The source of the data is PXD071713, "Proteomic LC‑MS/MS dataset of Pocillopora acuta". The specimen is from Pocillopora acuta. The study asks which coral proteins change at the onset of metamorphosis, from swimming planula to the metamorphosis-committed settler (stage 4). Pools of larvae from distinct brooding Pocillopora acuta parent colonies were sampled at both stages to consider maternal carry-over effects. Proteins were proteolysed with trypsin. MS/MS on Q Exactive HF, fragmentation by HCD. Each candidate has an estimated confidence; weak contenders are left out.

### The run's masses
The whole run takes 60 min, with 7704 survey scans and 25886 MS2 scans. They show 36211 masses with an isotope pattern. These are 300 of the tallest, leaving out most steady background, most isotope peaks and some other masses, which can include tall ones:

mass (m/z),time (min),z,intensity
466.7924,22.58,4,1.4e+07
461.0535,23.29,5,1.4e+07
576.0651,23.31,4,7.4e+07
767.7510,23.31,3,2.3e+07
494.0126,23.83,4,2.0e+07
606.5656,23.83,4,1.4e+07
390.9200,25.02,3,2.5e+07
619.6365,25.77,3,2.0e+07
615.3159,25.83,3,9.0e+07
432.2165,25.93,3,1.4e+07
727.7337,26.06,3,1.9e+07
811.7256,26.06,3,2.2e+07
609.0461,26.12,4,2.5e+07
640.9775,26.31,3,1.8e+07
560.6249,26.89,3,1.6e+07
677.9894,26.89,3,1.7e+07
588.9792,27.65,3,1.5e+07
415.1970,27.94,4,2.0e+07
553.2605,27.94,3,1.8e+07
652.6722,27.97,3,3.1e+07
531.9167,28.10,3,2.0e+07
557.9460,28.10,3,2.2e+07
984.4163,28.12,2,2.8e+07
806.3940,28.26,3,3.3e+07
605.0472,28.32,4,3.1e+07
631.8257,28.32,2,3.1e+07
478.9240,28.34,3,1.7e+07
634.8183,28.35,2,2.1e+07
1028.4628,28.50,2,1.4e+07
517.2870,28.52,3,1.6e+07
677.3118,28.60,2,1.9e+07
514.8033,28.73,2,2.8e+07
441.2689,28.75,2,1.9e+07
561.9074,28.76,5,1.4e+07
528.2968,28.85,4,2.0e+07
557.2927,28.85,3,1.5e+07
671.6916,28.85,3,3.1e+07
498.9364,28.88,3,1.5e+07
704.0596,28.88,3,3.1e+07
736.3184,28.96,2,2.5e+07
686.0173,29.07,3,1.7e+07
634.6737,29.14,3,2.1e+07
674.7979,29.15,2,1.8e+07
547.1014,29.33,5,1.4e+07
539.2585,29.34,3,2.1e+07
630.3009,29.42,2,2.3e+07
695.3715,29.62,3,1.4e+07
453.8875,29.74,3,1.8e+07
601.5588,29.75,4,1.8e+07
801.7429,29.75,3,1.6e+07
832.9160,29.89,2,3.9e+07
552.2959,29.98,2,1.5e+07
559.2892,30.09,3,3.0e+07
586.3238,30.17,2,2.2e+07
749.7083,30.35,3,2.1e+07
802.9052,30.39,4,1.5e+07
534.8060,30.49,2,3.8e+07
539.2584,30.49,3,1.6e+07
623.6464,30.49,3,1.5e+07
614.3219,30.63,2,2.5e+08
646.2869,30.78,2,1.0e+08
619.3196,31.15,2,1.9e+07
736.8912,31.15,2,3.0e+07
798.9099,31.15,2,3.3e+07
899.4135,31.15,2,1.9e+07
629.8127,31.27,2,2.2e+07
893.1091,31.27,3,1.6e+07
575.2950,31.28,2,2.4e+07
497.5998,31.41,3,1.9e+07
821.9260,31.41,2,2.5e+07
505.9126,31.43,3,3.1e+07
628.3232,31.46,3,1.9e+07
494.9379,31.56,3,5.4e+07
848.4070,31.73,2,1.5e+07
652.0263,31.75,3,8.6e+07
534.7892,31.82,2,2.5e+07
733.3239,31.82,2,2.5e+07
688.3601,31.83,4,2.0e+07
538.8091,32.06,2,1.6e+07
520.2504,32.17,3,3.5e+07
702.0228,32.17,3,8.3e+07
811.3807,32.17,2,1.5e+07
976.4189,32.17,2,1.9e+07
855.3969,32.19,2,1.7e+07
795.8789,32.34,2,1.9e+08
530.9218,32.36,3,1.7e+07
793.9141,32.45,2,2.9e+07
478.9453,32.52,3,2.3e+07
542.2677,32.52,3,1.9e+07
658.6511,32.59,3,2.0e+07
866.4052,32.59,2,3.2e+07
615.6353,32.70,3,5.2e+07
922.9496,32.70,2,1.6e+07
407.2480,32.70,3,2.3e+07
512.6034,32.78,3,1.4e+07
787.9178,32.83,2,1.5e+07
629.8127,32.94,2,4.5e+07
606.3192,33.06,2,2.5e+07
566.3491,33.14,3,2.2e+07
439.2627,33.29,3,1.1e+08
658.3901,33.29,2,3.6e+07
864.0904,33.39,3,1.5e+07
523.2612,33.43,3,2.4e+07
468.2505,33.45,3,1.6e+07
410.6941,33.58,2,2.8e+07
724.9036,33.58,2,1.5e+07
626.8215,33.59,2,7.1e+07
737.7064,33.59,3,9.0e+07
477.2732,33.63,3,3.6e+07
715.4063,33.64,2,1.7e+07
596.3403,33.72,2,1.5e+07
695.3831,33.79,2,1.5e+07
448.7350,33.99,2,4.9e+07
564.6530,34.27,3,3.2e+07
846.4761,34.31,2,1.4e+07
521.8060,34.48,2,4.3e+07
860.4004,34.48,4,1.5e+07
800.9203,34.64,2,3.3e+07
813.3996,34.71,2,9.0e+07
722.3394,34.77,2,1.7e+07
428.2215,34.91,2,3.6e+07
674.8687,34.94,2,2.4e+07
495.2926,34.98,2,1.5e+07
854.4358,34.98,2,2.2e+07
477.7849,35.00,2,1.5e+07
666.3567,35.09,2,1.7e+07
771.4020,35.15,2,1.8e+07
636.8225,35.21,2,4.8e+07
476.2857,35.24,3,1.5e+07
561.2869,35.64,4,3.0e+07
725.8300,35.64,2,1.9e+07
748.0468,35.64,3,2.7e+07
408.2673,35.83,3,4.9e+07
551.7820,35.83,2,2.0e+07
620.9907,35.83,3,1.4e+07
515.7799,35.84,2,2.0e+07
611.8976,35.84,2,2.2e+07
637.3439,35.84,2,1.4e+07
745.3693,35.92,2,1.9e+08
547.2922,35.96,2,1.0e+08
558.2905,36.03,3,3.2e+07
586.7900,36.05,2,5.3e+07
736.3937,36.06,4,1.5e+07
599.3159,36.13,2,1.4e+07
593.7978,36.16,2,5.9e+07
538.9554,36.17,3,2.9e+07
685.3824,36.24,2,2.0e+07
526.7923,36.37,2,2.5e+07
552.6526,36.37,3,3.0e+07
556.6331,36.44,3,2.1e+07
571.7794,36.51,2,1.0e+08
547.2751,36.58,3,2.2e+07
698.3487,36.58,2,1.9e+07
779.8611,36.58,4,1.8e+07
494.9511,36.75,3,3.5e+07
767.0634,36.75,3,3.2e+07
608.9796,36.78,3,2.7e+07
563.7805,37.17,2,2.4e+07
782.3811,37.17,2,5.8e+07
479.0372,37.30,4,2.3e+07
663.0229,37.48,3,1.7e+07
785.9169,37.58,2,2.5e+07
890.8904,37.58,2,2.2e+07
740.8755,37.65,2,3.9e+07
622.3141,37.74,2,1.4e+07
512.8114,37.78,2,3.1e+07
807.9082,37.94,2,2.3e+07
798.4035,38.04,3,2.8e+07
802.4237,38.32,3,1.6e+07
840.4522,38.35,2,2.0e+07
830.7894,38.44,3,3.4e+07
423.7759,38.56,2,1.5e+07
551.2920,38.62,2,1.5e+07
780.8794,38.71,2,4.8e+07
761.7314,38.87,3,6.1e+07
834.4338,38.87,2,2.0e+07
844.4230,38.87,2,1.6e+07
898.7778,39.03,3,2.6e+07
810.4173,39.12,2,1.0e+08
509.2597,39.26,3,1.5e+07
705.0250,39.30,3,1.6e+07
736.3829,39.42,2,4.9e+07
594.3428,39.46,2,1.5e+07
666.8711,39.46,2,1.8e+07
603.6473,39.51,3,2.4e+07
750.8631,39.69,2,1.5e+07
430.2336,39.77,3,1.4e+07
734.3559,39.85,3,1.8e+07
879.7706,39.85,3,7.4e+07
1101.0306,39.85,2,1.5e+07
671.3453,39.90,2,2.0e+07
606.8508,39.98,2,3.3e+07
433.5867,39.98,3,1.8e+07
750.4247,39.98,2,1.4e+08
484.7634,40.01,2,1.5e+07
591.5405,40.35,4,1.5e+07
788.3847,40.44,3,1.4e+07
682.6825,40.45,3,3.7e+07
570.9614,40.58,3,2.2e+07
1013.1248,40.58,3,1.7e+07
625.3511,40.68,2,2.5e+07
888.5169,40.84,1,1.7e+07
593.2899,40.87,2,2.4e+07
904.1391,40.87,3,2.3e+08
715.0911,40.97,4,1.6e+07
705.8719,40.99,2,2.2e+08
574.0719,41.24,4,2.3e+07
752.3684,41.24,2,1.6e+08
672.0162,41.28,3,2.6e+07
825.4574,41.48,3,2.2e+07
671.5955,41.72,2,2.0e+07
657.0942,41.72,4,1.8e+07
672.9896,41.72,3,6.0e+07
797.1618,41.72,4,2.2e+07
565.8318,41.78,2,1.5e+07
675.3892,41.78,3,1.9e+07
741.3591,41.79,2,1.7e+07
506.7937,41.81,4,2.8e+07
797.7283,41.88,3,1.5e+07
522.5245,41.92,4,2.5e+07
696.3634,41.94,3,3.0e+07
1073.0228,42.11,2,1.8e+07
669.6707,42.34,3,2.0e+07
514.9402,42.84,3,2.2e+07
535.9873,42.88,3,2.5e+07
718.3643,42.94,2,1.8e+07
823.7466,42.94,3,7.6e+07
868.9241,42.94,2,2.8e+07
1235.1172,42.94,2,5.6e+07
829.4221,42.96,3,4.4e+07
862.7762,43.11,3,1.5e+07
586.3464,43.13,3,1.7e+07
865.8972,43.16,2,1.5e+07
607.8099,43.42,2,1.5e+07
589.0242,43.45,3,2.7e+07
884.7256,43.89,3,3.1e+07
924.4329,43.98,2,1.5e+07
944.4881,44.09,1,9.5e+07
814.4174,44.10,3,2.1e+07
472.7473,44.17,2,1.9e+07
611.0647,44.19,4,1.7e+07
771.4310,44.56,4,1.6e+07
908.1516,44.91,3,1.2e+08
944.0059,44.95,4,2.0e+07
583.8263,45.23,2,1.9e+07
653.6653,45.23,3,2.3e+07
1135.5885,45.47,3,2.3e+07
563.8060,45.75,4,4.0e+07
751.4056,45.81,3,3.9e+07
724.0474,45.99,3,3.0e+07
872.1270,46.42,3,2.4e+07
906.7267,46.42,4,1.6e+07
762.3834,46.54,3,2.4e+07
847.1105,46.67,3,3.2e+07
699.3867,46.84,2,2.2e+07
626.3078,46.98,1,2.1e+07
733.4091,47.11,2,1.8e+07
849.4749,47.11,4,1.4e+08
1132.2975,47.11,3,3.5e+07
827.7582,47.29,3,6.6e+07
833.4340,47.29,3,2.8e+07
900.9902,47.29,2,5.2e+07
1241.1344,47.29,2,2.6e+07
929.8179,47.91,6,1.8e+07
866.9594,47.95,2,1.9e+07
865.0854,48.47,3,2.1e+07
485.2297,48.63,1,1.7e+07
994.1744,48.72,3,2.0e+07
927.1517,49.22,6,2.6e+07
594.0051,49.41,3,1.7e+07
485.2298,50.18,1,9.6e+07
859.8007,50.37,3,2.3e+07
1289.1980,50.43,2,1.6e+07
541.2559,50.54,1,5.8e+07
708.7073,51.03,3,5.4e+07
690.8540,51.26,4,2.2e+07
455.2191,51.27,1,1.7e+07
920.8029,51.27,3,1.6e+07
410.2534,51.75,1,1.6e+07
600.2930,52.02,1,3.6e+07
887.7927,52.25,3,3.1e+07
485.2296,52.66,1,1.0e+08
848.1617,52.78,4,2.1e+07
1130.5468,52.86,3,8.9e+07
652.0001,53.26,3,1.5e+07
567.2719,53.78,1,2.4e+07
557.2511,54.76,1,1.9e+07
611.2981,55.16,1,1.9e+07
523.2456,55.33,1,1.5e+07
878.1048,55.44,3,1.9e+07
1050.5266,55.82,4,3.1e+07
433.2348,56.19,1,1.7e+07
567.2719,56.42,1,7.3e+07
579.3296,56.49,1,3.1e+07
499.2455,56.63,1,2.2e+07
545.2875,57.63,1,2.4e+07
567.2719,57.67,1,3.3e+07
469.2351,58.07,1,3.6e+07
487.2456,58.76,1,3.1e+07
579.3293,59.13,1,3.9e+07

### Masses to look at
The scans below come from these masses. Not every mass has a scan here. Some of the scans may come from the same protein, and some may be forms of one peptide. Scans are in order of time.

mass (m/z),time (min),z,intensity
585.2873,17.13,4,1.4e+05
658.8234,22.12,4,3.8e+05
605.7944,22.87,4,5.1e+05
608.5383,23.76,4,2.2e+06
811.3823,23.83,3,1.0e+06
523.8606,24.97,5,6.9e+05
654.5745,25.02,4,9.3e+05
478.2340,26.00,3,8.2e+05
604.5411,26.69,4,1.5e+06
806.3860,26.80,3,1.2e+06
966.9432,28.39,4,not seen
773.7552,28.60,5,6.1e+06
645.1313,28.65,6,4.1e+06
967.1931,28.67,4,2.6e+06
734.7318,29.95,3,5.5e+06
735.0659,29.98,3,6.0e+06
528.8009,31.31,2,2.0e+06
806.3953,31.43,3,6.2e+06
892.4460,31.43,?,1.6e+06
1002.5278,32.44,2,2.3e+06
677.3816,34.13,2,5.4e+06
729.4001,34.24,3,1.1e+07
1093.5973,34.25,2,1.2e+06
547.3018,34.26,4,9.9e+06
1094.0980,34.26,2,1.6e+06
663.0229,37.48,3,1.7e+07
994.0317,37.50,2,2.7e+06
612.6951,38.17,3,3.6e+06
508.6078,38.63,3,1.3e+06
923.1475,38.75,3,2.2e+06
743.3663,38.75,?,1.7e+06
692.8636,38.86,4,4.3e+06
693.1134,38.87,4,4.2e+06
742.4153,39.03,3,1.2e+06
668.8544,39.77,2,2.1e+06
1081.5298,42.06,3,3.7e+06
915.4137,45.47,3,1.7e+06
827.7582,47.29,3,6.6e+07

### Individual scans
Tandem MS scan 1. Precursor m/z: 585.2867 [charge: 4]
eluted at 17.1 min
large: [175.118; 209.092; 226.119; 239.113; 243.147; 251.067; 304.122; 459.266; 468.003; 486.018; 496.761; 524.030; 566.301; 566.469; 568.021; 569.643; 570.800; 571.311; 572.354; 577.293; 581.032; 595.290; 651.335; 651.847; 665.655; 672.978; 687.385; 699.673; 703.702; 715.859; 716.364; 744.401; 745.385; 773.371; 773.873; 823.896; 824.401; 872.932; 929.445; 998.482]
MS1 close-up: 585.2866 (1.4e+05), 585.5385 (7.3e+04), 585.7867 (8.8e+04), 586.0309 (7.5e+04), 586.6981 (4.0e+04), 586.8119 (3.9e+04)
Peptide: NKTHGGPTDETRHYGDLGNIR, 99%
Source protein: Superoxide dismutase [Cu-Zn] (pdam_00010743, A0A3M6UXU8, Pocillopora damicornis)
Marked peaks: y(17)++ (929.45) | y(4) (459.27) | y(14)++ M+1 (824.40) | y(13)++ M+1 (773.87) | y(14)++ (823.90) | y(18)+++ (665.66) | y(13)++ (773.37) | y(5) (572.35) | y(12)++ M+1 (716.36) | y(11)++ (651.34) | precursor-NH3++++ (581.03) | y(7) (744.40) | y(12)++ (715.86) | b(2)-NH3 (226.12) | b(2) (243.15) | y(1) (175.12) | y(6) (687.39) | b(6) (595.29) | b(6)-H2O (577.29)

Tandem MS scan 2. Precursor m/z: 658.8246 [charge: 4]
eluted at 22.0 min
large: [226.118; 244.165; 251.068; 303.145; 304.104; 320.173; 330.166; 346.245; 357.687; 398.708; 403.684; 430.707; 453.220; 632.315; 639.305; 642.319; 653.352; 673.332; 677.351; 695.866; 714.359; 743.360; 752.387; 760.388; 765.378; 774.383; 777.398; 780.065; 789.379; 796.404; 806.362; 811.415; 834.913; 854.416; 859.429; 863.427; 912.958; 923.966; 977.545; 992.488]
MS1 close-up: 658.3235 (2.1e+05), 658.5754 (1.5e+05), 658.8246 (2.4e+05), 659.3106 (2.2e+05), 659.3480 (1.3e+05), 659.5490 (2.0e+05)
Peptide: YRPAGNM(+15.99)VGDYAENVPKGSFDKAK picked at isotope +2, 85%
Source protein: SCP domain-containing protein (pdam_00009139, A0A3M6U8B0, Pocillopora damicornis)
Marked peaks: y(16)++ (863.43) | b(7)++ (403.68) | y(9) (977.55) | b(7) (806.36) | y(14)++ (777.40) | y(15)++ (834.91) | y(17)++ (912.96) | precursor-CH4SO++++ (642.32) | y(13)++ (695.87) | y(16)-H2O++ (854.42) | y(7) (752.39) | b(2) (320.17) | b(2)-NH3 (303.15) | b(6)++ (330.17) | b(8)++ (453.22) | internal PAG (226.12) | y(3) (346.25)

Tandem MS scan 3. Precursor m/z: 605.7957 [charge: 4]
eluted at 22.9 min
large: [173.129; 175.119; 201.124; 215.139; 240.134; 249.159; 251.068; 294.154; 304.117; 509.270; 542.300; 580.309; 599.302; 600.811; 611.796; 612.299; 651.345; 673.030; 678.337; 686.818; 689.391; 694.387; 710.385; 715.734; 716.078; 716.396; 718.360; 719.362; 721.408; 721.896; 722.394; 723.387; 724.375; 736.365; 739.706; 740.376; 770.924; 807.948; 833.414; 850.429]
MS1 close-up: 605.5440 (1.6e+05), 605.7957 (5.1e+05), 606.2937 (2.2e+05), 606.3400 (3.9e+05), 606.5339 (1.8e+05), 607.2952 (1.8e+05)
Peptide: HGVPEM(+15.99)KLNAEMSQQAAAYAQK picked at isotope +2, 85%
Source protein: SCP domain-containing protein (pdam_00009139, A0A3M6U8B0, Pocillopora damicornis)
Marked peaks: y(7) (722.39) | y(6) (651.35) | b(3) (294.15) | y(5) (580.31) | y(8)-NH3 (833.41) | b(11)++ M+1 (612.30) | y(8) (850.43) | b(11)++ (611.80) | y(4) (509.27)

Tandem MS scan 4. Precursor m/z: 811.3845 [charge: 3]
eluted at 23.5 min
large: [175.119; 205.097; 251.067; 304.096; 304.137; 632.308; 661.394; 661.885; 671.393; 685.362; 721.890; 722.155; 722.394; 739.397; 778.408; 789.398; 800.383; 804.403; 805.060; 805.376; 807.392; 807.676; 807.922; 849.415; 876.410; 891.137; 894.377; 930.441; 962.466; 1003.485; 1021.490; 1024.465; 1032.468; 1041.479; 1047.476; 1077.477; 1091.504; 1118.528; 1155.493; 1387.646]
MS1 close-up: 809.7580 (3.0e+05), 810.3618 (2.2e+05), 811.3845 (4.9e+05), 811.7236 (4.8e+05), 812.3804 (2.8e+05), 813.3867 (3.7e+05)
Peptide: YRPAGNM(+15.99)VGDYAENVPKGSFDK picked at isotope +1, 60%
Source protein: SCP domain-containing protein (pdam_00009139, A0A3M6U8B0, Pocillopora damicornis), if the peptide is right
Marked peaks: y(7) (778.41) | b(9) (962.47) | b(10) (1077.48) | y(20)-H2O++ (1047.48) | precursor-H2O+++ (805.06) | y(15)-H2O++ (804.40) | internal PKGSFD (632.31) | precursor-NH3+++ (805.38)

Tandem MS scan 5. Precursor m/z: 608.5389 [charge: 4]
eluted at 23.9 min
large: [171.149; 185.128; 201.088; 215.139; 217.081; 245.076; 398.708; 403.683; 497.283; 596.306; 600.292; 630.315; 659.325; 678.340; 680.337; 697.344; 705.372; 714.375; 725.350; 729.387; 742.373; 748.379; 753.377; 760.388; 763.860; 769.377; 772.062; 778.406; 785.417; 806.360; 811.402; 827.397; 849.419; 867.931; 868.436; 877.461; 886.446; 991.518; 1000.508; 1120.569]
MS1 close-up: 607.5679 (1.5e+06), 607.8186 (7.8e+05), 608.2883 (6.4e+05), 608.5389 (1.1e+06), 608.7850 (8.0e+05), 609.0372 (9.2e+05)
Peptide: YRPAGNM(+15.99)VGDYAENVPKGSFDK, 90%
Source protein: SCP domain-containing protein (pdam_00009139, A0A3M6U8B0, Pocillopora damicornis)
Marked peaks: y(7) (778.41) | b(6) (659.33) | b(7)++ (403.68) | b(7) (806.36) | y(14)++ (763.86) | y(11)++ (596.31) | y(9) (991.52) | y(10) (1120.57) | y(7)-H2O (760.39)

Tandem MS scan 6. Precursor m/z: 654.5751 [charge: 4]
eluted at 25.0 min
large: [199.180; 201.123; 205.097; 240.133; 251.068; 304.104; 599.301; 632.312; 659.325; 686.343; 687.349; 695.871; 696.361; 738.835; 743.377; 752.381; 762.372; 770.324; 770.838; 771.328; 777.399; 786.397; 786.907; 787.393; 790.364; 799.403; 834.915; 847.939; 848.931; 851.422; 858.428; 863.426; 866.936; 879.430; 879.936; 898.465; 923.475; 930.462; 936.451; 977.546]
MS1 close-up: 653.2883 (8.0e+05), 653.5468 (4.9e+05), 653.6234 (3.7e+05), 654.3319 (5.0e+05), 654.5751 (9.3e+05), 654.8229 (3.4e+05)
Peptide: YRPAGNMVGDYAENVPKGSFDKAK picked at isotope +1, 90%
Source protein: SCP domain-containing protein (pdam_00009139, A0A3M6U8B0, Pocillopora damicornis)
Marked peaks: y(16)++ (863.43) | b(7) (790.36) | b(6) (659.33) | y(9) (977.55) | a(7) (762.37) | y(2)-NH3 (201.12) | y(15)++ (834.92) | y(13)++ (695.87) | y(14)++ (777.40) | y(13)-NH3++ (687.35)

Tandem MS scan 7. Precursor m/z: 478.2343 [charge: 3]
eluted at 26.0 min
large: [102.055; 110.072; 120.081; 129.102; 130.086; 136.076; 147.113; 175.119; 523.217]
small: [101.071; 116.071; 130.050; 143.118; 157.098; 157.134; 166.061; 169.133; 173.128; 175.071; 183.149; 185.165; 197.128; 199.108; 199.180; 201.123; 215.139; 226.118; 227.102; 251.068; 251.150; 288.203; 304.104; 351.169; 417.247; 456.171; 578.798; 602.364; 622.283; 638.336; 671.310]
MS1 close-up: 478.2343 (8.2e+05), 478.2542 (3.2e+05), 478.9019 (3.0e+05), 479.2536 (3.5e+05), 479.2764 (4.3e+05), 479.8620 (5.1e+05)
Peptide: GVIHFEQVGDTCK, 90%
Source protein: Superoxide dismutase [Cu-Zn] (pdam_00010743, A0A3M6UXU8, Pocillopora damicornis)
Marked peaks: a(2) (129.10) | immonium F (120.08) | immonium H (110.07) | y(1) (147.11) | immonium E (102.06) | y(1)-NH3 (130.09) | y(5) (523.22) | internal IH (251.15) | immonium Q (101.07) | b(2) (157.10) | y(3) (351.17) | y(6) (622.28)

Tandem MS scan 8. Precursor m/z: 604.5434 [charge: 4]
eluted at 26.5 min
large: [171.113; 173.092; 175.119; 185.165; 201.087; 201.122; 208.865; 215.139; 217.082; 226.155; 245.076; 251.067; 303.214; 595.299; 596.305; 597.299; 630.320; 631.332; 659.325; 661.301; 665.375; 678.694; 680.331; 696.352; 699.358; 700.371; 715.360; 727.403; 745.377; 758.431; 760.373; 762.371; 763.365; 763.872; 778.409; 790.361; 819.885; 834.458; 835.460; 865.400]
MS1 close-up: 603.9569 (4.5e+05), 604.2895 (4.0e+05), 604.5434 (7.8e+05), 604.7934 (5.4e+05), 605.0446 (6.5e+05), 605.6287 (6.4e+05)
Compared with scan 5, the neutral mass is about 15.98 Da lighter. Recurring here: scan 5's b(6), y(7) and y(11)++. Moved by the same mass: that scan's b(7) to 790.36.
Peptide: YRPAGNMVGDYAENVPKGSFDK, 60%
Source protein: SCP domain-containing protein (pdam_00009139, A0A3M6U8B0, Pocillopora damicornis), if the peptide is right
Marked peaks: y(7) (778.41) | b(6) (659.33) | b(7) (790.36) | a(7) (762.37) | y(11)++ (596.31) | a(6) (631.33)

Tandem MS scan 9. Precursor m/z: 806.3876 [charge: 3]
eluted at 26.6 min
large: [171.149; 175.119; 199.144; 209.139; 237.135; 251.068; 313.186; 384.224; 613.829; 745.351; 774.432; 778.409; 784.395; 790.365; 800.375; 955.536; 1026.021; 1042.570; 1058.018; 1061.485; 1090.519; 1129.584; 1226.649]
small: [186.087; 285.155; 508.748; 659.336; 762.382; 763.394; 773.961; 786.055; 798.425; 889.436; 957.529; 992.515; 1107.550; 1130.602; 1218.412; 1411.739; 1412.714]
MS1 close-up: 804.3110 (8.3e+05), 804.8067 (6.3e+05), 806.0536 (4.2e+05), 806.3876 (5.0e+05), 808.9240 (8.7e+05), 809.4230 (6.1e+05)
Peptide: YRPAGNMVGDYAENVPKGSFDK picked at isotope +2, 55%
Source protein: SCP domain-containing protein (pdam_00009139, A0A3M6U8B0, Pocillopora damicornis), if the peptide is right
Marked peaks: y(7) (778.41) | b(10) (1061.49) | b(7) (790.37) | b(8) (889.44) | b(6) (659.34)

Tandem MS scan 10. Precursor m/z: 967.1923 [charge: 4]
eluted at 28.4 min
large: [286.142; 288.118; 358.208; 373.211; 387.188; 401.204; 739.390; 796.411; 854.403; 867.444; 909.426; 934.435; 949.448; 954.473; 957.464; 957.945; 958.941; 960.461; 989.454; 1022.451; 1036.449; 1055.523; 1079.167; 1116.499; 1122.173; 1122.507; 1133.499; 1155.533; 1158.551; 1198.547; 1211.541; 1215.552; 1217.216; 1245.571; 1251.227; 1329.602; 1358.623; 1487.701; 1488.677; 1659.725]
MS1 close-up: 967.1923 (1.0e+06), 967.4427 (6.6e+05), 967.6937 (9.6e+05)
Peptide: ITGEVEGLTEGEHGFHVHQFGDGTNGCTSAGPHFNPK picked at isotope +2, 85%
Source protein: Superoxide dismutase [Cu-Zn] (pdam_00010743, A0A3M6UXU8, Pocillopora damicornis)
Marked peaks: b(21)-H2O++ (1122.51) | y(7) (796.41) | y(10) (1055.52) | y(8) (867.44) | y(6) (739.39) | y(9) (954.47) | b(4) (401.20) | y(35)+++ (1217.22) | internal TGE (288.12) | y(31)+++ (1079.17) | internal TGEV (387.19) | b(12) (1215.55) | y(20)++ (1036.45) | y(3) (358.21) | y(29)+++ (1022.45) | y(12)-NH3 (1198.55) | y(13) (1329.60) | y(32)+++ (1122.17) | y(17) (1659.73) | y(11) (1158.55) | internal GEV (286.14) | a(4) (373.21)

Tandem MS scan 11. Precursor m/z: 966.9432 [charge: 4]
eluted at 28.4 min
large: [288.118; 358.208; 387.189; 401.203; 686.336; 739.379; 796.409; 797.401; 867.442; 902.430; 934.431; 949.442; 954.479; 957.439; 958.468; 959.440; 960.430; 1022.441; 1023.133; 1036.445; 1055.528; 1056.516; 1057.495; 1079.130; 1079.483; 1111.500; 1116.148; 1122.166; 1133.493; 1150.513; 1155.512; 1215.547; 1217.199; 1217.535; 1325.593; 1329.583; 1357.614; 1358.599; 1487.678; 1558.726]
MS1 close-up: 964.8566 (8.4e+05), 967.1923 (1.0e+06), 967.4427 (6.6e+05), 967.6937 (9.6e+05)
Peptide: ITGEVEGLTEGEHGFHVHQFGDGTNGCTSAGPHFNPK picked at isotope +1, 90%
Source protein: Superoxide dismutase [Cu-Zn] (pdam_00010743, A0A3M6UXU8, Pocillopora damicornis)
Marked peaks: b(23)++ (1217.54) | y(7) (796.41) | internal TGE (288.12) | y(8) (867.44) | y(9) (954.48) | b(4) (401.20) | y(15) (1487.68) | y(10) (1055.53) | y(12) (1215.55) | y(32)+++ (1122.17) | y(6) (739.38) | y(29)+++ (1022.44) | y(3) (358.21) | y(13) (1329.58) | b(7) (686.34) | y(20)++ (1036.45) | y(31)+++ (1079.13) | y(35)+++ (1217.20)

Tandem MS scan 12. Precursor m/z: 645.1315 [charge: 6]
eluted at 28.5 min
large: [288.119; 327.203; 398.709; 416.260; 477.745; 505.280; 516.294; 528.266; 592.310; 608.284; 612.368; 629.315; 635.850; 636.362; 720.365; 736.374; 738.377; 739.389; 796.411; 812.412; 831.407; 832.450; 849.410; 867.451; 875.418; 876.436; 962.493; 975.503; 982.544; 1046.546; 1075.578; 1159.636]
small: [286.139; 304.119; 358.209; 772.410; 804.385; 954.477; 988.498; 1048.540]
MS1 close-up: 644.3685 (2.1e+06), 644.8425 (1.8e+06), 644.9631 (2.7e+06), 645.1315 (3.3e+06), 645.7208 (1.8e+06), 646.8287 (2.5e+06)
Peptide: ITGEVEGLTEGEHGFHVHQFGDGTNGCTSAGPHFNPK picked at isotope +2, 65% / ITGEVEGLTEGEHGFHVHQFGDGTN[+0.9840]GCTSAGPHFNPK picked at isotope +1, 20%
The extra dalton could be deamidation or an isotope peak.
Source protein: Superoxide dismutase [Cu-Zn] (pdam_00010743, A0A3M6UXU8, Pocillopora damicornis)
Marked peaks (best match): y(7) (796.41) | y(8) (867.45) | y(6) (739.39) | y(9)++ (477.75) | y(10)++ (528.27) | b(6) (629.32) | y(12)++ (608.28) | y(4) (505.28) | y(7)++ (398.71) | y(9) (954.48) | y(3) (358.21)

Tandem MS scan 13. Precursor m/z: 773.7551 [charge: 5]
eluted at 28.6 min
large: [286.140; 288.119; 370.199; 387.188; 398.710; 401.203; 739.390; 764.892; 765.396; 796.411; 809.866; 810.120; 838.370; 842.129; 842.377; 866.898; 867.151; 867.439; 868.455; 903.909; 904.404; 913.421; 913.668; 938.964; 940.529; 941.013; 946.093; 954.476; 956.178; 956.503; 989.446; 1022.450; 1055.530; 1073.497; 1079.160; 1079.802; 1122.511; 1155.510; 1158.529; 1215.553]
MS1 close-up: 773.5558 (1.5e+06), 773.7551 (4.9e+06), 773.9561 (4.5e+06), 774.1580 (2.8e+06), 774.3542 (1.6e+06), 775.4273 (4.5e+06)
Peptide: ITGEVEGLTEGEHGFHVHQFGDGTNGCTSAGPHFNPK picked at isotope +1, 65% / ITGEVEGLTEGEHGFHVHQFGDGTN[+0.9840]GCTSAGPHFNPK, 20%
The extra dalton could be deamidation or an isotope peak.
Source protein: Superoxide dismutase [Cu-Zn] (pdam_00010743, A0A3M6UXU8, Pocillopora damicornis)
Marked peaks (best match): y(7) (796.41) | y(9) (954.48) | y(8) (867.44) | internal TGE (288.12) | y(6) (739.39) | y(10) (1055.53) | internal GEV (286.14) | y(31)+++ (1079.16) | y(18)++ M+1 (904.40) | y(29)+++ (1022.45) | b(4) (401.20) | internal TGEV (387.19) | y(11) (1158.53) | y(6)++ (370.20) | y(18)++ (903.91) | y(7)++ (398.71)

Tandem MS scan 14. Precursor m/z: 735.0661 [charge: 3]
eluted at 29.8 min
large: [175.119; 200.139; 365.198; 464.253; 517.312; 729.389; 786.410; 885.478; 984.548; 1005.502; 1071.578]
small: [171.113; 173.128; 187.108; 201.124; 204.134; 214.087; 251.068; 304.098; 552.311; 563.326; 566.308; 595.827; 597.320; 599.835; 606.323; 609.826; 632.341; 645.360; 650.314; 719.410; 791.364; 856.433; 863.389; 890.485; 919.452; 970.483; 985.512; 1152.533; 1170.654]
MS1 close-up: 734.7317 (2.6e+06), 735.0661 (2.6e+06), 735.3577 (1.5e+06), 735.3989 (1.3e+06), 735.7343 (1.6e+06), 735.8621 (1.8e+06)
Peptide: AKIDM(+15.99)TDKLVSVVGPDSVVGR picked at isotope +1, 99%
Source protein: Superoxide dismutase [Cu-Zn] (pdam_00010743, A0A3M6UXU8, Pocillopora damicornis)
Marked peaks: y(8) (786.41) | y(9) (885.48) | y(7) (729.39) | y(11) (1071.58) | y(5) (517.31) | b(2) (200.14) | y(7)++ (365.20) | y(10) (984.55) | y(1) (175.12) | y(6) (632.34) | b(7) (791.36) | internal VS (187.11) | y(12) (1170.65) | b(11)++ (609.83) | b(10)++ (566.31) | b(8) (919.45)

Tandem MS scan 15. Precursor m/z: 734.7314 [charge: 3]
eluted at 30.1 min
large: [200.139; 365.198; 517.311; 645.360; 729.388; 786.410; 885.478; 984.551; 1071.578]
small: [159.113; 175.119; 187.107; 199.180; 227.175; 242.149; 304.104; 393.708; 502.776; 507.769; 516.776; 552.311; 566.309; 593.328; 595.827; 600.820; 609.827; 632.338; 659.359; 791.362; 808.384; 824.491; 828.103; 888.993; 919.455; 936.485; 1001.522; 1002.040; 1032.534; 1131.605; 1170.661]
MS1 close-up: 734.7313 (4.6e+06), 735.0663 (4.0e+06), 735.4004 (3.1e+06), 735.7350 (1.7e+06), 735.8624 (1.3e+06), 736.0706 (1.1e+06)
Peptide: AKIDM(+15.99)TDKLVSVVGPDSVVGR, 99%
Source protein: Superoxide dismutase [Cu-Zn] (pdam_00010743, A0A3M6UXU8, Pocillopora damicornis)
Marked peaks: y(8) (786.41) | y(9) (885.48) | y(7) (729.39) | y(11) (1071.58) | y(5) (517.31) | b(2) (200.14) | y(7)++ (365.20) | y(10) (984.55) | y(1) (175.12) | b(8) (919.46) | b(7) (791.36) | b(11)++ (609.83) | b(12)++ (659.36) | b(10)++ (566.31) | y(12) (1170.66) | b(10) (1131.61) | b(9) (1032.53) | b(18)++ (936.49) | internal VS (187.11) | y(6) (632.34) | internal VS-CO (159.11) | b(11)-H2O++ (600.82) | b(9)++ (516.78) | b(9)-H2O++ (507.77) | y(19)++ (1002.04) | y(8)++ (393.71)

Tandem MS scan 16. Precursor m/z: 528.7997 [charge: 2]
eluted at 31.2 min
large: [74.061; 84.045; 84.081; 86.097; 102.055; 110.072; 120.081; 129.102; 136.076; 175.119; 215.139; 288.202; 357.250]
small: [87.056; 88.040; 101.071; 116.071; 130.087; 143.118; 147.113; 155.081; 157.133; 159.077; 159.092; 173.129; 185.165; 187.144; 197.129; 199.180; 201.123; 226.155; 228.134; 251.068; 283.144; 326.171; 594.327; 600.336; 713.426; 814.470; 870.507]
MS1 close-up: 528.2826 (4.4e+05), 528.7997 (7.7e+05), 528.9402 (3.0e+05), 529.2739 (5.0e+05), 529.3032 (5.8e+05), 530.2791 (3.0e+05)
Peptide: ELTLDQPKL, 75%
Source protein: 4-hydroxy-4-methyl-2-oxoglutarate aldolase (pdam_00020932, A0A3M6TYS9, Pocillopora damicornis), if the peptide is right
Marked peaks: immonium L/I (86.10) | immonium K-NH3 (84.08) | a(2) (215.14) | immonium T (74.06) | immonium E-H2O (84.05) | a(1) (102.06) | y(3) (357.25) | y(5) (600.34) | y(7) (814.47) | immonium Q (101.07) | b(3)-H2O (326.17) | immonium D (88.04) | y(6) (713.43)

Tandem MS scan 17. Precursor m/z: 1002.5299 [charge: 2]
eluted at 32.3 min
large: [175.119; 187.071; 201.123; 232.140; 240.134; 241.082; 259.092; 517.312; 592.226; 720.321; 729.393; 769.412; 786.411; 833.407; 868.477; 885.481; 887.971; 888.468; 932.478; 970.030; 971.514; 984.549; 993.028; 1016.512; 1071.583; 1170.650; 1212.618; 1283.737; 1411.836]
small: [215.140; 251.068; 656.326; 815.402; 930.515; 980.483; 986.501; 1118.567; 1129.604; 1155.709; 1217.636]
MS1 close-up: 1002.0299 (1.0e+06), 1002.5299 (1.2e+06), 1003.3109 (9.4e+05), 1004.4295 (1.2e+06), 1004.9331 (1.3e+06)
Peptide: IDM(+15.99)TDKLVSVVGPDSVVGR picked at isotope +1, 99%
Source protein: Superoxide dismutase [Cu-Zn] (pdam_00010743, A0A3M6UXU8, Pocillopora damicornis)
Marked peaks: y(11) (1071.58) | y(12) (1170.65) | y(8) (786.41) | precursor-CH4SO++ (970.03) | y(9) (885.48) | y(13) (1283.74) | y(10) (984.55) | y(5) (517.31) | b(7)-CH4SO (769.41) | b(7) (833.41) | b(8) (932.48) | b(8)-CH4SO (868.48) | y(17)++ M+1 (888.47) | y(1) (175.12) | y(7) (729.39) | b(5) (592.23) | precursor-H2O++ (993.03) | y(2) (232.14) | y(14) (1411.84) | y(17)++ (887.97) | b(6) (720.32) | a(2) (201.12) | b(11) (1217.64) | b(6)-CH4SO (656.33) | b(10) (1118.57) | b(7)-H2O (815.40)

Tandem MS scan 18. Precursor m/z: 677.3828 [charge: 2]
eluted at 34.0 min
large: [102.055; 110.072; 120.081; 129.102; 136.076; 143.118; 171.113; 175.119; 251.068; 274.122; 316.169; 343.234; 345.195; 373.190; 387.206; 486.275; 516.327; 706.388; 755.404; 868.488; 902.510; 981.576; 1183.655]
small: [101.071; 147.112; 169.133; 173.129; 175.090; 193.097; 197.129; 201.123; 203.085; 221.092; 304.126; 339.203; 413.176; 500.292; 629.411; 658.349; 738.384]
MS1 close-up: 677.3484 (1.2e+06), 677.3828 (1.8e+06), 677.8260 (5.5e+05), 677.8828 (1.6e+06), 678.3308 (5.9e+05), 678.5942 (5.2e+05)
Peptide: AVCVLLPNNSPVK, 90%
Source protein: Superoxide dismutase [Cu-Zn] (pdam_00010743, A0A3M6UXU8, Pocillopora damicornis)
Marked peaks: y(7) (755.40) | y(1)-H2O (129.10) | y(8) (868.49) | a(2) (143.12) | b(3) (274.12) | b(4) (373.19) | b(2) (171.11) | y(9) (981.58) | y(11) (1183.66) | b(5) (486.28) | internal CVL (316.17) | y(3) (343.23) | a(4) (345.20) | y(1) (147.11) | internal VC-CO (175.09) | internal PNNS (413.18) | y(7)-NH3 (738.38) | internal PV (197.13) | internal PV-CO (169.13) | internal VC (203.09) | y(6) (658.35)

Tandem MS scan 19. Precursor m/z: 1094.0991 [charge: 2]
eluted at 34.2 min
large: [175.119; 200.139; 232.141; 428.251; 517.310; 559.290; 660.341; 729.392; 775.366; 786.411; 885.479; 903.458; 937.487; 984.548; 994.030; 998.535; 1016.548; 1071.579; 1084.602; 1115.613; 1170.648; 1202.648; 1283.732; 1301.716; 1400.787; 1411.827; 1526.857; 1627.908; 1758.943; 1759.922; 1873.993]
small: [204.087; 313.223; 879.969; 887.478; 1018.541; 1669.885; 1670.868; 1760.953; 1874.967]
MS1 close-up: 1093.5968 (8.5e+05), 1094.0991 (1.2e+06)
Peptide: AKIDMTDKLVSVVGPDSVVGR picked at isotope +1, 99%
Source protein: Superoxide dismutase [Cu-Zn] (pdam_00010743, A0A3M6UXU8, Pocillopora damicornis)
Marked peaks: y(11) (1071.58) | y(8) (786.41) | y(12) (1170.65) | y(13) (1283.73) | y(9) (885.48) | y(5) (517.31) | b(10) (1115.61) | y(14) (1411.83) | b(9) (1016.55) | b(7) (775.37) | b(8) (903.46) | y(10) (984.55) | b(13) (1400.79) | y(15) (1526.86) | b(9)-H2O (998.54) | y(16) (1627.91) | b(12) (1301.72) | y(7) (729.39) | y(1) (175.12) | b(4) (428.25) | y(19)++ (994.03) | b(11) (1202.65) | b(5) (559.29) | y(17) (1758.94) | y(18)++ (937.49) | b(6) (660.34) | b(2) (200.14) | y(2) (232.14) | b(16) (1669.89) | b(3) (313.22) | y(17)++ (879.97)

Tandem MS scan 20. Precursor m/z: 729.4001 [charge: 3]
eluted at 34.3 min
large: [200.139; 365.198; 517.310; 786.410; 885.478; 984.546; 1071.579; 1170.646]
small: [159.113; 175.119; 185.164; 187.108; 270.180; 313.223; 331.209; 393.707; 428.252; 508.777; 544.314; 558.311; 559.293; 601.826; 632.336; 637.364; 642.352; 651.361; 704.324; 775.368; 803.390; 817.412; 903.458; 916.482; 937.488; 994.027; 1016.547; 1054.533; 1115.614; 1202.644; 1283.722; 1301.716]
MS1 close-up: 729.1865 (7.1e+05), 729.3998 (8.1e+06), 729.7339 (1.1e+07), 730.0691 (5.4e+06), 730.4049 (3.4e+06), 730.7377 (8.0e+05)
Relative to scan 15, this peptide measures about 15.99 Da lighter. Shared peaks include that scan's y(6), y(7)++, y(8), y(8)++, y(9), y(10), y(11) and y(12). Moved by the same mass, divided by the ion's charge: that scan's b(7) to 775.37, b(8) to 903.46, b(9) to 1016.55, b(9)++ to 508.78, b(10) to 1115.61.
Peptide: AKIDMTDKLVSVVGPDSVVGR, 99%
Source protein: Superoxide dismutase [Cu-Zn] (pdam_00010743, A0A3M6UXU8, Pocillopora damicornis)
Marked peaks: y(8) (786.41) | y(9) (885.48) | y(11) (1071.58) | y(5) (517.31) | b(2) (200.14) | y(7)++ (365.20) | y(12) (1170.65) | y(10) (984.55) | y(6) (632.34) | b(10) (1115.61) | b(3) (313.22) | b(9) (1016.55) | b(7) (775.37) | y(13) (1283.72) | b(8) (903.46) | internal VS (187.11) | y(3) (331.21) | b(11) (1202.64) | b(5) (559.29) | b(12) (1301.72) | y(19)++ (994.03) | y(8)++ (393.71) | b(10)++ (558.31) | y(1) (175.12) | b(12)-H2O++ (642.35) | internal VS-CO (159.11) | b(11)++ (601.83) | b(4) (428.25) | b(12)++ (651.36) | b(9)++ (508.78) | y(18)++ (937.49)

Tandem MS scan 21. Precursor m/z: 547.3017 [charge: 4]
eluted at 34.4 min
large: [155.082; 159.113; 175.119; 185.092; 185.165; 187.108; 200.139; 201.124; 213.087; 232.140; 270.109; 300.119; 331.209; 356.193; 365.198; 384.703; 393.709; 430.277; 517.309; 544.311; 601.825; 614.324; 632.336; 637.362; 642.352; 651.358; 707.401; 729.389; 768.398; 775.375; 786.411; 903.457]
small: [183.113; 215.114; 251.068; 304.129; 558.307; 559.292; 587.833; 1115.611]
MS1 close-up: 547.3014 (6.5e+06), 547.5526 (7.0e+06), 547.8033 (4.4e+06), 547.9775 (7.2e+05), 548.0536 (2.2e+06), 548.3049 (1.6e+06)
The same neutral mass as scan 20, in a different charge state and at about the same time. The peaks in common include scan 20's b(12)++, y(1), y(3), y(5), y(6), y(7)++, y(8) and y(8)++.
Peptide: AKIDMTDKLVSVVGPDSVVGR, 99%
Source protein: Superoxide dismutase [Cu-Zn] (pdam_00010743, A0A3M6UXU8, Pocillopora damicornis)
Marked peaks: y(3) (331.21) | y(6) (632.34) | y(5) (517.31) | y(8) (786.41) | y(7)++ (365.20) | y(7) (729.39) | y(4) (430.28) | b(2) (200.14) | y(2) (232.14) | internal PD (213.09) | internal GPD (270.11) | y(1) (175.12) | y(6)-H2O (614.32) | internal VS-CO (159.11) | y(8)++ (393.71) | internal VS (187.11) | b(11)++ (601.83) | y(8)-H2O (768.40) | b(12)++ (651.36) | internal PDS (300.12) | b(8) (903.46) | b(12)-H2O++ (642.35) | y(8)-H2O++ (384.70) | internal GP (155.08) | internal PD-CO (185.09) | y(7)-H2O++ (356.19) | b(10) (1115.61) | y(2)-NH3 (215.11) | b(5) (559.29) | b(10)++ (558.31) | b(2)-NH3 (183.11)

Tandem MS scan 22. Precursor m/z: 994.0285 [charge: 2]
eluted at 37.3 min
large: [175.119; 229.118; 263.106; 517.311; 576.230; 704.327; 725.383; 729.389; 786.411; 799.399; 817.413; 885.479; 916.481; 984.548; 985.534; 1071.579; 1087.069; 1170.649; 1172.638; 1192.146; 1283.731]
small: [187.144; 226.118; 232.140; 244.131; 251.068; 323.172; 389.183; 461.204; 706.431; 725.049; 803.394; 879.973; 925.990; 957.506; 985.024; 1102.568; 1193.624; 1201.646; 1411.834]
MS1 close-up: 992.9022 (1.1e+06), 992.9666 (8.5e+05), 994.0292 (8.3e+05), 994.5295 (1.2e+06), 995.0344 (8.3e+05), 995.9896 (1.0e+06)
Against scan 21, the neutral mass is about 199.14 Da lighter. Recurring here: that scan's y(1), y(2), y(5), y(7) and y(8). Shifted by that mass: scan 21's b(8) to 704.33 (b(6) here), b(10) to 916.48 (b(8) here).
Peptide: IDMTDKLVSVVGPDSVVGR, 99%
Source protein: Superoxide dismutase [Cu-Zn] (pdam_00010743, A0A3M6UXU8, Pocillopora damicornis)
Marked peaks: y(11) (1071.58) | y(12) (1170.65) | y(8) (786.41) | y(9) (885.48) | y(13) (1283.73) | b(7) (817.41) | y(5) (517.31) | b(8) (916.48) | y(10) (984.55) | precursor-H2O++ M+1 (985.53) | b(6) (704.33) | y(7) (729.39) | b(7)-H2O (799.40) | b(5) (576.23) | b(2) (229.12) | y(1) (175.12) | y(17)++ (879.97) | b(4) (461.20) | precursor-H2O++ (985.02) | y(14) (1411.83) | internal DK (244.13) | y(2) (232.14) | b(11) (1201.65)

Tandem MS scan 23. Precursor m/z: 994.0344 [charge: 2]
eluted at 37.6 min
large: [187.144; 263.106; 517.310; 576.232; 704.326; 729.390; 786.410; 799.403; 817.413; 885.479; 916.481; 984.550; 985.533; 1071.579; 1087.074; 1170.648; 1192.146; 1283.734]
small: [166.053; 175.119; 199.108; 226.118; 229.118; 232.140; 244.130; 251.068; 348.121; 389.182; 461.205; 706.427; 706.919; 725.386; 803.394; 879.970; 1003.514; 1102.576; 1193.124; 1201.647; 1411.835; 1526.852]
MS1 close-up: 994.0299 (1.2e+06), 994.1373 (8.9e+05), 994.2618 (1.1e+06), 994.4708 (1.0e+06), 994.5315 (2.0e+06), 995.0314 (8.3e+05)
The same precursor as scan 22 and at about the same time. The peaks in common include scan 22's y(8), y(9), y(10), y(11), y(12), y(13), y(14) and y(17)++.
Peptide: IDMTDKLVSVVGPDSVVGR, 99%
Source protein: Superoxide dismutase [Cu-Zn] (pdam_00010743, A0A3M6UXU8, Pocillopora damicornis)
Marked peaks: y(11) (1071.58) | y(12) (1170.65) | y(8) (786.41) | y(9) (885.48) | y(13) (1283.73) | b(7) (817.41) | b(8) (916.48) | y(5) (517.31) | y(10) (984.55) | b(7)-H2O (799.40) | y(7) (729.39) | b(6) (704.33) | b(5) (576.23) | b(2) (229.12) | b(10) (1102.58) | b(4) (461.21) | y(1) (175.12) | y(15) (1526.85) | y(2) (232.14) | b(9) (1003.51) | internal DK (244.13) | y(17)++ (879.97) | y(14) (1411.84) | b(11) (1201.65) | internal DMT (348.12) | y(14)++ (706.43)

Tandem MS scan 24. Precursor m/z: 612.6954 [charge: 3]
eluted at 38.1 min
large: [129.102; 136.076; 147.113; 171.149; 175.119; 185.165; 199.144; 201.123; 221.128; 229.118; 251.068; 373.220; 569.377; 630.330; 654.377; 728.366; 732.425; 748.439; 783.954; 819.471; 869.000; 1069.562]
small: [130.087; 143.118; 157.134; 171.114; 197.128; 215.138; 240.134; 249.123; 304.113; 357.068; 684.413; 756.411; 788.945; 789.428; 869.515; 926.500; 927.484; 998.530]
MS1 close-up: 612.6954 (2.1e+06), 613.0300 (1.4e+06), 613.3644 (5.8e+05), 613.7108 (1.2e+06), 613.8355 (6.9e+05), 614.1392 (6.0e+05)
Peptide: VVAATNRVDILDPALLR, 99%
Source protein: AAA+ ATPase domain-containing protein (pdam_00003180, A0A3M6UAY9, Pocillopora damicornis)
Marked peaks: y(5) (569.38) | y(15)++ (819.47) | a(2) (171.15) | b(2) (199.14) | y(1) (175.12) | internal DI-CO (201.12) | y(14)++ (783.95) | y(16)++ (869.00) | internal DI (229.12) | y(13)++ (748.44) | internal VA-CO (143.12) | b(9) (926.50) | internal VA (171.11)

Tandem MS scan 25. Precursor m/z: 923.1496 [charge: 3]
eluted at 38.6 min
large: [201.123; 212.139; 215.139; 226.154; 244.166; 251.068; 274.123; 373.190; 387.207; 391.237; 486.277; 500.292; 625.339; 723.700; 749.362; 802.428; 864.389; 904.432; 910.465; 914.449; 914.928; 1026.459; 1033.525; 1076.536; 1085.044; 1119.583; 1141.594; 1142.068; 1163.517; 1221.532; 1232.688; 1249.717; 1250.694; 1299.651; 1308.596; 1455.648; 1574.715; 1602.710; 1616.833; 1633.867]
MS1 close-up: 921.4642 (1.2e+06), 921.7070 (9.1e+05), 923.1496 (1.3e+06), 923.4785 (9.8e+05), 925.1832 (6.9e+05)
Compared with scan 18, this peptide measures about 1413.68 Da heavier. Recurring here: that scan's b(3), b(4) and b(5).
Peptide: AVCVLLPNNSPVKGVIHFEQVGDTCK, 60%
Source protein: Superoxide dismutase [Cu-Zn] (pdam_00010743, A0A3M6UXU8, Pocillopora damicornis), if the peptide is right
Marked peaks: y(20)++ (1085.04) | b(4) (373.19) | b(5) (486.28) | y(20)-NH3++ (1076.54) | y(21)++ (1141.59) | b(3) (274.12) | y(10) (1163.52) | y(9) (1026.46)
Probably mixed in: NRYLSDDELDSFFPK, charge 2, m/z 923.44; its peaks: y(2) (244.17) | y(3) (391.24) | y(5) (625.34) | b(6) (749.36) | b(7) (864.39) | b(12) (1455.65) | b(13) (1602.71)

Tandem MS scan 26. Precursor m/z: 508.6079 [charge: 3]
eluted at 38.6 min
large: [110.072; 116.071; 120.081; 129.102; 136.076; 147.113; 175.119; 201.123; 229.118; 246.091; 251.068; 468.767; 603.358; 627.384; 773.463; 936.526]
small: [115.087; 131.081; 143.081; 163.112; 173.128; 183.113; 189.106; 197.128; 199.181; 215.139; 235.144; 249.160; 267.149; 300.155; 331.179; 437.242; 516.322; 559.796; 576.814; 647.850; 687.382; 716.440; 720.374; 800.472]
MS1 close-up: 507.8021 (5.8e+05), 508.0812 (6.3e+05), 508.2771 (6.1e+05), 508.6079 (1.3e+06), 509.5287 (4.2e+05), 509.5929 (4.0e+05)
Peptide: DLAACIYGLSNVKR picked at isotope +1, 90%
Source protein: Isocitrate dehydrogenase [NADP] (pdam_00014030, A0A3M6TUZ8, Pocillopora damicornis)
Marked peaks: a(2) (201.12) | immonium Y (136.08) | y(7) (773.46) | y(8) (936.53) | b(2) (229.12) | y(5) (603.36) | y(1) (175.12) | y(8)++ (468.77) | internal AAC (246.09) | y(6) (716.44) | b(3) (300.16) | internal AA (143.08) | y(12)++ (647.85) | y(10)++ (576.81) | y(4) (516.32) | internal AA-CO (115.09)

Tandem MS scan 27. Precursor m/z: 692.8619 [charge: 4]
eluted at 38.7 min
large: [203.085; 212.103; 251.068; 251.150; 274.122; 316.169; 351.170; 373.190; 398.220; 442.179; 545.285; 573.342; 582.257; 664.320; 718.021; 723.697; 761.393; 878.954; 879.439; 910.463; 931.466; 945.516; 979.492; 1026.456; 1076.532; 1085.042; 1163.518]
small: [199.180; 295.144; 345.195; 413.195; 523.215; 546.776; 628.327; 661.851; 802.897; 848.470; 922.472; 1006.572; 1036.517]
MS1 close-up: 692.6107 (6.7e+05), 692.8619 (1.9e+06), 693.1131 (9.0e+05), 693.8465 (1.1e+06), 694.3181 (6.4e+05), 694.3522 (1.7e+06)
Peptide: AVCVLLPNNSPVKGVIHFEQVGDTCK picked at isotope +1, 90%
Source protein: Superoxide dismutase [Cu-Zn] (pdam_00010743, A0A3M6UXU8, Pocillopora damicornis)
Marked peaks: y(20)+++ (723.70) | y(20)++ (1085.04) | internal CVL (316.17) | b(3) (274.12) | y(9) (1026.46) | b(4) (373.19) | y(21)+++ (761.39) | y(10) (1163.52) | internal PN (212.10) | y(16)++ (878.95) | y(3) (351.17) | internal IH (251.15) | internal VC (203.09) | y(18)++ (979.49) | y(10)++ (582.26) | y(20)-NH3++ (1076.53) | internal IHF (398.22) | y(17)++ (922.47) | y(19)++ (1036.52) | y(5) (523.22) | a(4) (345.20)

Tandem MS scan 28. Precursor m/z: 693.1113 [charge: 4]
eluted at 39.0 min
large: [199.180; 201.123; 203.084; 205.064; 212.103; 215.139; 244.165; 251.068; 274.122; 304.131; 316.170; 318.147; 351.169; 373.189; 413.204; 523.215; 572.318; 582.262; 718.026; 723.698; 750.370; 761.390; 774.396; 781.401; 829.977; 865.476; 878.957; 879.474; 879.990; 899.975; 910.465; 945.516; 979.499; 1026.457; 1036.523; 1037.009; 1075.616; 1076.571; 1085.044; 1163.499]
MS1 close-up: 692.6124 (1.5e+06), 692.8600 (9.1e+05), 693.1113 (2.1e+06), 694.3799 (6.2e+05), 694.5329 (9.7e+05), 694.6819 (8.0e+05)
Peptide: AVCVLLPNNSPVKGVIHFEQVGDTCK picked at isotope +2, 80% / AVCVLLPN[+0.9840]NSPVKGVIHFEQVGDTCK picked at isotope +1, 10%
The extra dalton could be deamidation or an isotope peak.
Source protein: Superoxide dismutase [Cu-Zn] (pdam_00010743, A0A3M6UXU8, Pocillopora damicornis)
Marked peaks (best match): y(20)+++ (723.70) | y(20)++ (1085.04) | internal CVL (316.17) | b(3) (274.12) | y(16)++ (878.96) | y(21)+++ (761.39) | y(9) (1026.46) | b(4) (373.19) | y(3) (351.17) | y(10) (1163.50) | y(18)++ (979.50) | y(19)++ (1036.52) | y(5) (523.22) | y(10)++ (582.26)

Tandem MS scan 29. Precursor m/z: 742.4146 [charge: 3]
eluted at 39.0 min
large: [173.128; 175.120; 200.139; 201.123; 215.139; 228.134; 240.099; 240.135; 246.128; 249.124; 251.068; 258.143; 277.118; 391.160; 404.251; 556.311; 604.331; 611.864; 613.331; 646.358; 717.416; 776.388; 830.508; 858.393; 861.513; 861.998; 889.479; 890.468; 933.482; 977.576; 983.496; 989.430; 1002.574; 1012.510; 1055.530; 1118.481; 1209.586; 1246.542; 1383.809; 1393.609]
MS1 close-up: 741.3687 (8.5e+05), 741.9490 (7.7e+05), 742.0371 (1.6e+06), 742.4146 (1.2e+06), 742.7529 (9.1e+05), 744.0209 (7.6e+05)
Peptide: FENLGIAPPKGVLLYGPPGTGK, 90%
Source protein: AAA+ ATPase domain-containing protein (pdam_00003180, A0A3M6UAY9, Pocillopora damicornis)
Marked peaks: y(7) (613.33) | y(6) (556.31) | b(3) (391.16) | y(8) (776.39) | b(2) (277.12) | a(2) (249.12) | y(18)++ (861.51) | y(9) (889.48) | y(14) (1383.81) | y(10) (1002.57)

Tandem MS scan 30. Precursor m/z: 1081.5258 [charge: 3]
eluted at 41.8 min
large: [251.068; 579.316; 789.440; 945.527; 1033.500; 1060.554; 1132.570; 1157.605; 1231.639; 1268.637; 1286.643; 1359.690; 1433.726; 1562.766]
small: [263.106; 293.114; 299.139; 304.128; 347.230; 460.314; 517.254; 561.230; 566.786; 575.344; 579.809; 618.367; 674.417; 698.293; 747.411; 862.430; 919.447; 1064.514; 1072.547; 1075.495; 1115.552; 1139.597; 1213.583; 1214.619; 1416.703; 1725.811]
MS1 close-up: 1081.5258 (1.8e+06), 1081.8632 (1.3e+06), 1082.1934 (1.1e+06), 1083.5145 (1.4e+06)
Peptide: TGAFKIEDGNVVGAGTYEFEPDGVDVDLSLK, 99%
Source protein: SCP domain-containing protein (pdam_00009139, A0A3M6U8B0, Pocillopora damicornis)
Marked peaks: y(11) (1157.61) | y(13) (1433.73) | b(12) (1231.64) | y(9) (945.53) | b(10) (1033.50) | b(11) (1132.57) | y(12) (1286.64) | y(7) (789.44) | y(14) (1562.77) | y(11)++ (579.32) | y(10) (1060.55) | y(12)-H2O (1268.64) | b(14) (1359.69) | y(15) (1725.81) | y(6) (674.42) | y(5) (575.34) | b(8) (862.43) | internal YE (293.11) | b(12)-NH3 (1214.62) | b(6) (618.37) | b(11)-NH3 (1115.55) | y(3) (347.23) | y(11)-H2O (1139.60) | y(4) (460.31) | b(11)++ (566.79) | b(7) (747.41) | b(9) (919.45) | b(15) (1416.70) | b(10)++ (517.25)

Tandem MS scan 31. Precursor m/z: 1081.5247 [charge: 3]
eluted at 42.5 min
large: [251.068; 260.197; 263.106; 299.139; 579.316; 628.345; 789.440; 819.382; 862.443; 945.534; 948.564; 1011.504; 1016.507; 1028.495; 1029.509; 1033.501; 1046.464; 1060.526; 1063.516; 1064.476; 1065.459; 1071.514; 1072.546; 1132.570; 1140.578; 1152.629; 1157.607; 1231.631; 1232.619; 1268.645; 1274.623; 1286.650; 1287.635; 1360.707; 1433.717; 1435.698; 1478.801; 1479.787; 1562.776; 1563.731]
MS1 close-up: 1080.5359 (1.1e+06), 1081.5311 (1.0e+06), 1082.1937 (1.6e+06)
Same precursor as scan 30. Recurring here: scan 30's b(12), y(7), y(9), y(11), y(11)++, y(12), y(13) and y(14).
Peptide: TGAFKIEDGNVVGAGTYEFEPDGVDVDLSLK, 90%
Source protein: SCP domain-containing protein (pdam_00009139, A0A3M6U8B0, Pocillopora damicornis)
Marked peaks: y(11) (1157.61) | y(13) (1433.72) | b(11) (1132.57) | b(10) (1033.50) | b(12) (1231.63) | y(9) (945.53) | y(12) (1286.65) | y(7) (789.44) | y(14) (1562.78) | y(12)-H2O (1268.65) | y(11)++ (579.32) | y(11)-NH3 (1140.58) | b(8) (862.44) | y(2) (260.20)

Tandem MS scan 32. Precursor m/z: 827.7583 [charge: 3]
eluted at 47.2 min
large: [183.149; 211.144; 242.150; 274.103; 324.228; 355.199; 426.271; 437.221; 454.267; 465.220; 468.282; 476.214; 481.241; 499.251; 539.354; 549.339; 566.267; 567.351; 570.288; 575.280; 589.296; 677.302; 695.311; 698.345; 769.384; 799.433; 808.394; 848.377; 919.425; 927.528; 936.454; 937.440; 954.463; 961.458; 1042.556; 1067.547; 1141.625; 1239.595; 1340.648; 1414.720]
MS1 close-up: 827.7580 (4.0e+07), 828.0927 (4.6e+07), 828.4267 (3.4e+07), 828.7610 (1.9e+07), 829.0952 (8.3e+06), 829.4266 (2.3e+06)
Peptide: VGSPLIGGFVDVTGDLQGAQAHTEL, 75%
Marked peaks: y(9)-NH3 (937.44) | b(6) (567.35) | b(11) (1042.56) | y(4) (499.25) | b(5) (454.27) | internal TGD (274.10) | y(12) (1239.60) | y(8)-H2O (808.39) | b(15) (1414.72) | y(9) (954.46) | y(5) (570.29) | y(6) (698.35) | y(13) (1340.65) | y(9)-H2O (936.45) | internal PL (211.14) | y(4)-H2O (481.24) | y(7) (769.38) | y(10) (1067.55) | internal PL-CO (183.15) | b(6)-H2O (549.34) | b(12) (1141.63) | b(10) (927.53) | a(6) (539.35) | internal PLI (324.23) | internal GSPL (355.20) | a(5) (426.27) | internal LQ (242.15)

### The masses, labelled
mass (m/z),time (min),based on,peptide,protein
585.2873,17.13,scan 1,NKTHGGPTDETRHYGDLGNIR,Superoxide dismutase [Cu-Zn] (A0A3M6UXU8)
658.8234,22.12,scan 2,YRPAGNM(+15.99)VGDYAENVPKGSFDKAK picked at isotope +2,SCP domain-containing protein (A0A3M6U8B0)
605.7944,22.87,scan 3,HGVPEM(+15.99)KLNAEMSQQAAAYAQK picked at isotope +2,SCP domain-containing protein (A0A3M6U8B0)
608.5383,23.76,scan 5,YRPAGNM(+15.99)VGDYAENVPKGSFDK,SCP domain-containing protein (A0A3M6U8B0)
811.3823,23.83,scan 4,YRPAGNM(+15.99)VGDYAENVPKGSFDK picked at isotope +1 (uncertain),"SCP domain-containing protein (A0A3M6U8B0), if the peptide is right"
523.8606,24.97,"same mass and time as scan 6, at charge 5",YRPAGNMVGDYAENVPKGSFDKAK picked at isotope +1,SCP domain-containing protein (A0A3M6U8B0)
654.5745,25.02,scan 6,YRPAGNMVGDYAENVPKGSFDKAK picked at isotope +1,SCP domain-containing protein (A0A3M6U8B0)
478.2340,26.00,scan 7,GVIHFEQVGDTCK,Superoxide dismutase [Cu-Zn] (A0A3M6UXU8)
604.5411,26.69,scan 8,YRPAGNMVGDYAENVPKGSFDK (uncertain),"SCP domain-containing protein (A0A3M6U8B0), if the peptide is right"
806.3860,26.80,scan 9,YRPAGNMVGDYAENVPKGSFDK picked at isotope +2 (uncertain),"SCP domain-containing protein (A0A3M6U8B0), if the peptide is right"
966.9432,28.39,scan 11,ITGEVEGLTEGEHGFHVHQFGDGTNGCTSAGPHFNPK picked at isotope +1,Superoxide dismutase [Cu-Zn] (A0A3M6UXU8)
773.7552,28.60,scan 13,ITGEVEGLTEGEHGFHVHQFGDGTNGCTSAGPHFNPK picked at isotope +1 (uncertain),Superoxide dismutase [Cu-Zn] (A0A3M6UXU8)
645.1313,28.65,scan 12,ITGEVEGLTEGEHGFHVHQFGDGTNGCTSAGPHFNPK picked at isotope +2 (uncertain),Superoxide dismutase [Cu-Zn] (A0A3M6UXU8)
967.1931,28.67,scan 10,ITGEVEGLTEGEHGFHVHQFGDGTNGCTSAGPHFNPK picked at isotope +2,Superoxide dismutase [Cu-Zn] (A0A3M6UXU8)
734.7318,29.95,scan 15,AKIDM(+15.99)TDKLVSVVGPDSVVGR,Superoxide dismutase [Cu-Zn] (A0A3M6UXU8)
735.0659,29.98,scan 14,AKIDM(+15.99)TDKLVSVVGPDSVVGR picked at isotope +1,Superoxide dismutase [Cu-Zn] (A0A3M6UXU8)
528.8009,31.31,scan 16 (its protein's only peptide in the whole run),ELTLDQPKL (uncertain),"4-hydroxy-4-methyl-2-oxoglutarate aldolase (A0A3M6TYS9), if the peptide is right (rests on one peptide)"
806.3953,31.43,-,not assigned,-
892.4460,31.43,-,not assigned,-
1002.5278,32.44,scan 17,IDM(+15.99)TDKLVSVVGPDSVVGR picked at isotope +1,Superoxide dismutase [Cu-Zn] (A0A3M6UXU8)
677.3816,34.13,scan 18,AVCVLLPNNSPVK,Superoxide dismutase [Cu-Zn] (A0A3M6UXU8)
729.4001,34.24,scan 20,AKIDMTDKLVSVVGPDSVVGR,Superoxide dismutase [Cu-Zn] (A0A3M6UXU8)
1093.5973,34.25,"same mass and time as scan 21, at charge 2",AKIDMTDKLVSVVGPDSVVGR,Superoxide dismutase [Cu-Zn] (A0A3M6UXU8)
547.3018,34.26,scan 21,AKIDMTDKLVSVVGPDSVVGR,Superoxide dismutase [Cu-Zn] (A0A3M6UXU8)
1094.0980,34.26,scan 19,AKIDMTDKLVSVVGPDSVVGR picked at isotope +1,Superoxide dismutase [Cu-Zn] (A0A3M6UXU8)
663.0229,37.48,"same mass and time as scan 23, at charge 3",IDMTDKLVSVVGPDSVVGR,Superoxide dismutase [Cu-Zn] (A0A3M6UXU8)
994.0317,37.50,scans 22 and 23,IDMTDKLVSVVGPDSVVGR,Superoxide dismutase [Cu-Zn] (A0A3M6UXU8)
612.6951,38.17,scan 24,VVAATNRVDILDPALLR,AAA+ ATPase domain-containing protein (A0A3M6UAY9)
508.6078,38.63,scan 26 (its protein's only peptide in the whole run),DLAACIYGLSNVKR picked at isotope +1,Isocitrate dehydrogenase [NADP] (A0A3M6TUZ8) (rests on one peptide)
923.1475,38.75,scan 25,AVCVLLPNNSPVKGVIHFEQVGDTCK (uncertain),"Superoxide dismutase [Cu-Zn] (A0A3M6UXU8), if the peptide is right"
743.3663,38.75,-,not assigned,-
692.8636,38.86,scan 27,AVCVLLPNNSPVKGVIHFEQVGDTCK picked at isotope +1,Superoxide dismutase [Cu-Zn] (A0A3M6UXU8)
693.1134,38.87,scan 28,AVCVLLPNNSPVKGVIHFEQVGDTCK picked at isotope +2 (uncertain),Superoxide dismutase [Cu-Zn] (A0A3M6UXU8)
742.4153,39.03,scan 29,FENLGIAPPKGVLLYGPPGTGK,AAA+ ATPase domain-containing protein (A0A3M6UAY9)
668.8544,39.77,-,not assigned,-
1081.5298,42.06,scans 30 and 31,TGAFKIEDGNVVGAGTYEFEPDGVDVDLSLK,SCP domain-containing protein (A0A3M6U8B0)
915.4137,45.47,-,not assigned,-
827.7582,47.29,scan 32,VGSPLIGGFVDVTGDLQGAQAHTEL (uncertain),-

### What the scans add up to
- Scans 1, 7, 10, 11, 12, 13, 14, 15, 17, 18, 19, 20, 21, 22, 23, 27 and 28: 7 peptides of Superoxide dismutase [Cu-Zn] (pdam_00010743, A0A3M6UXU8, Pocillopora damicornis). These scans cover residues 6-89 and 96-116 of its 321 residues. Scan 25 may belong here too.
- Scans 2, 3, 5, 6, 30 and 31: 4 peptides of SCP domain-containing protein (pdam_00009139, A0A3M6U8B0, Pocillopora damicornis). These scans cover residues 59-89, 266-287 and 382-405 of its 438 residues. Scans 4, 8 and 9 may belong here too.
- Scans 24 and 29: 2 peptides of AAA+ ATPase domain-containing protein (pdam_00003180, A0A3M6UAY9, Pocillopora damicornis). These scans cover residues 200-221 and 316-332 of its 427 residues.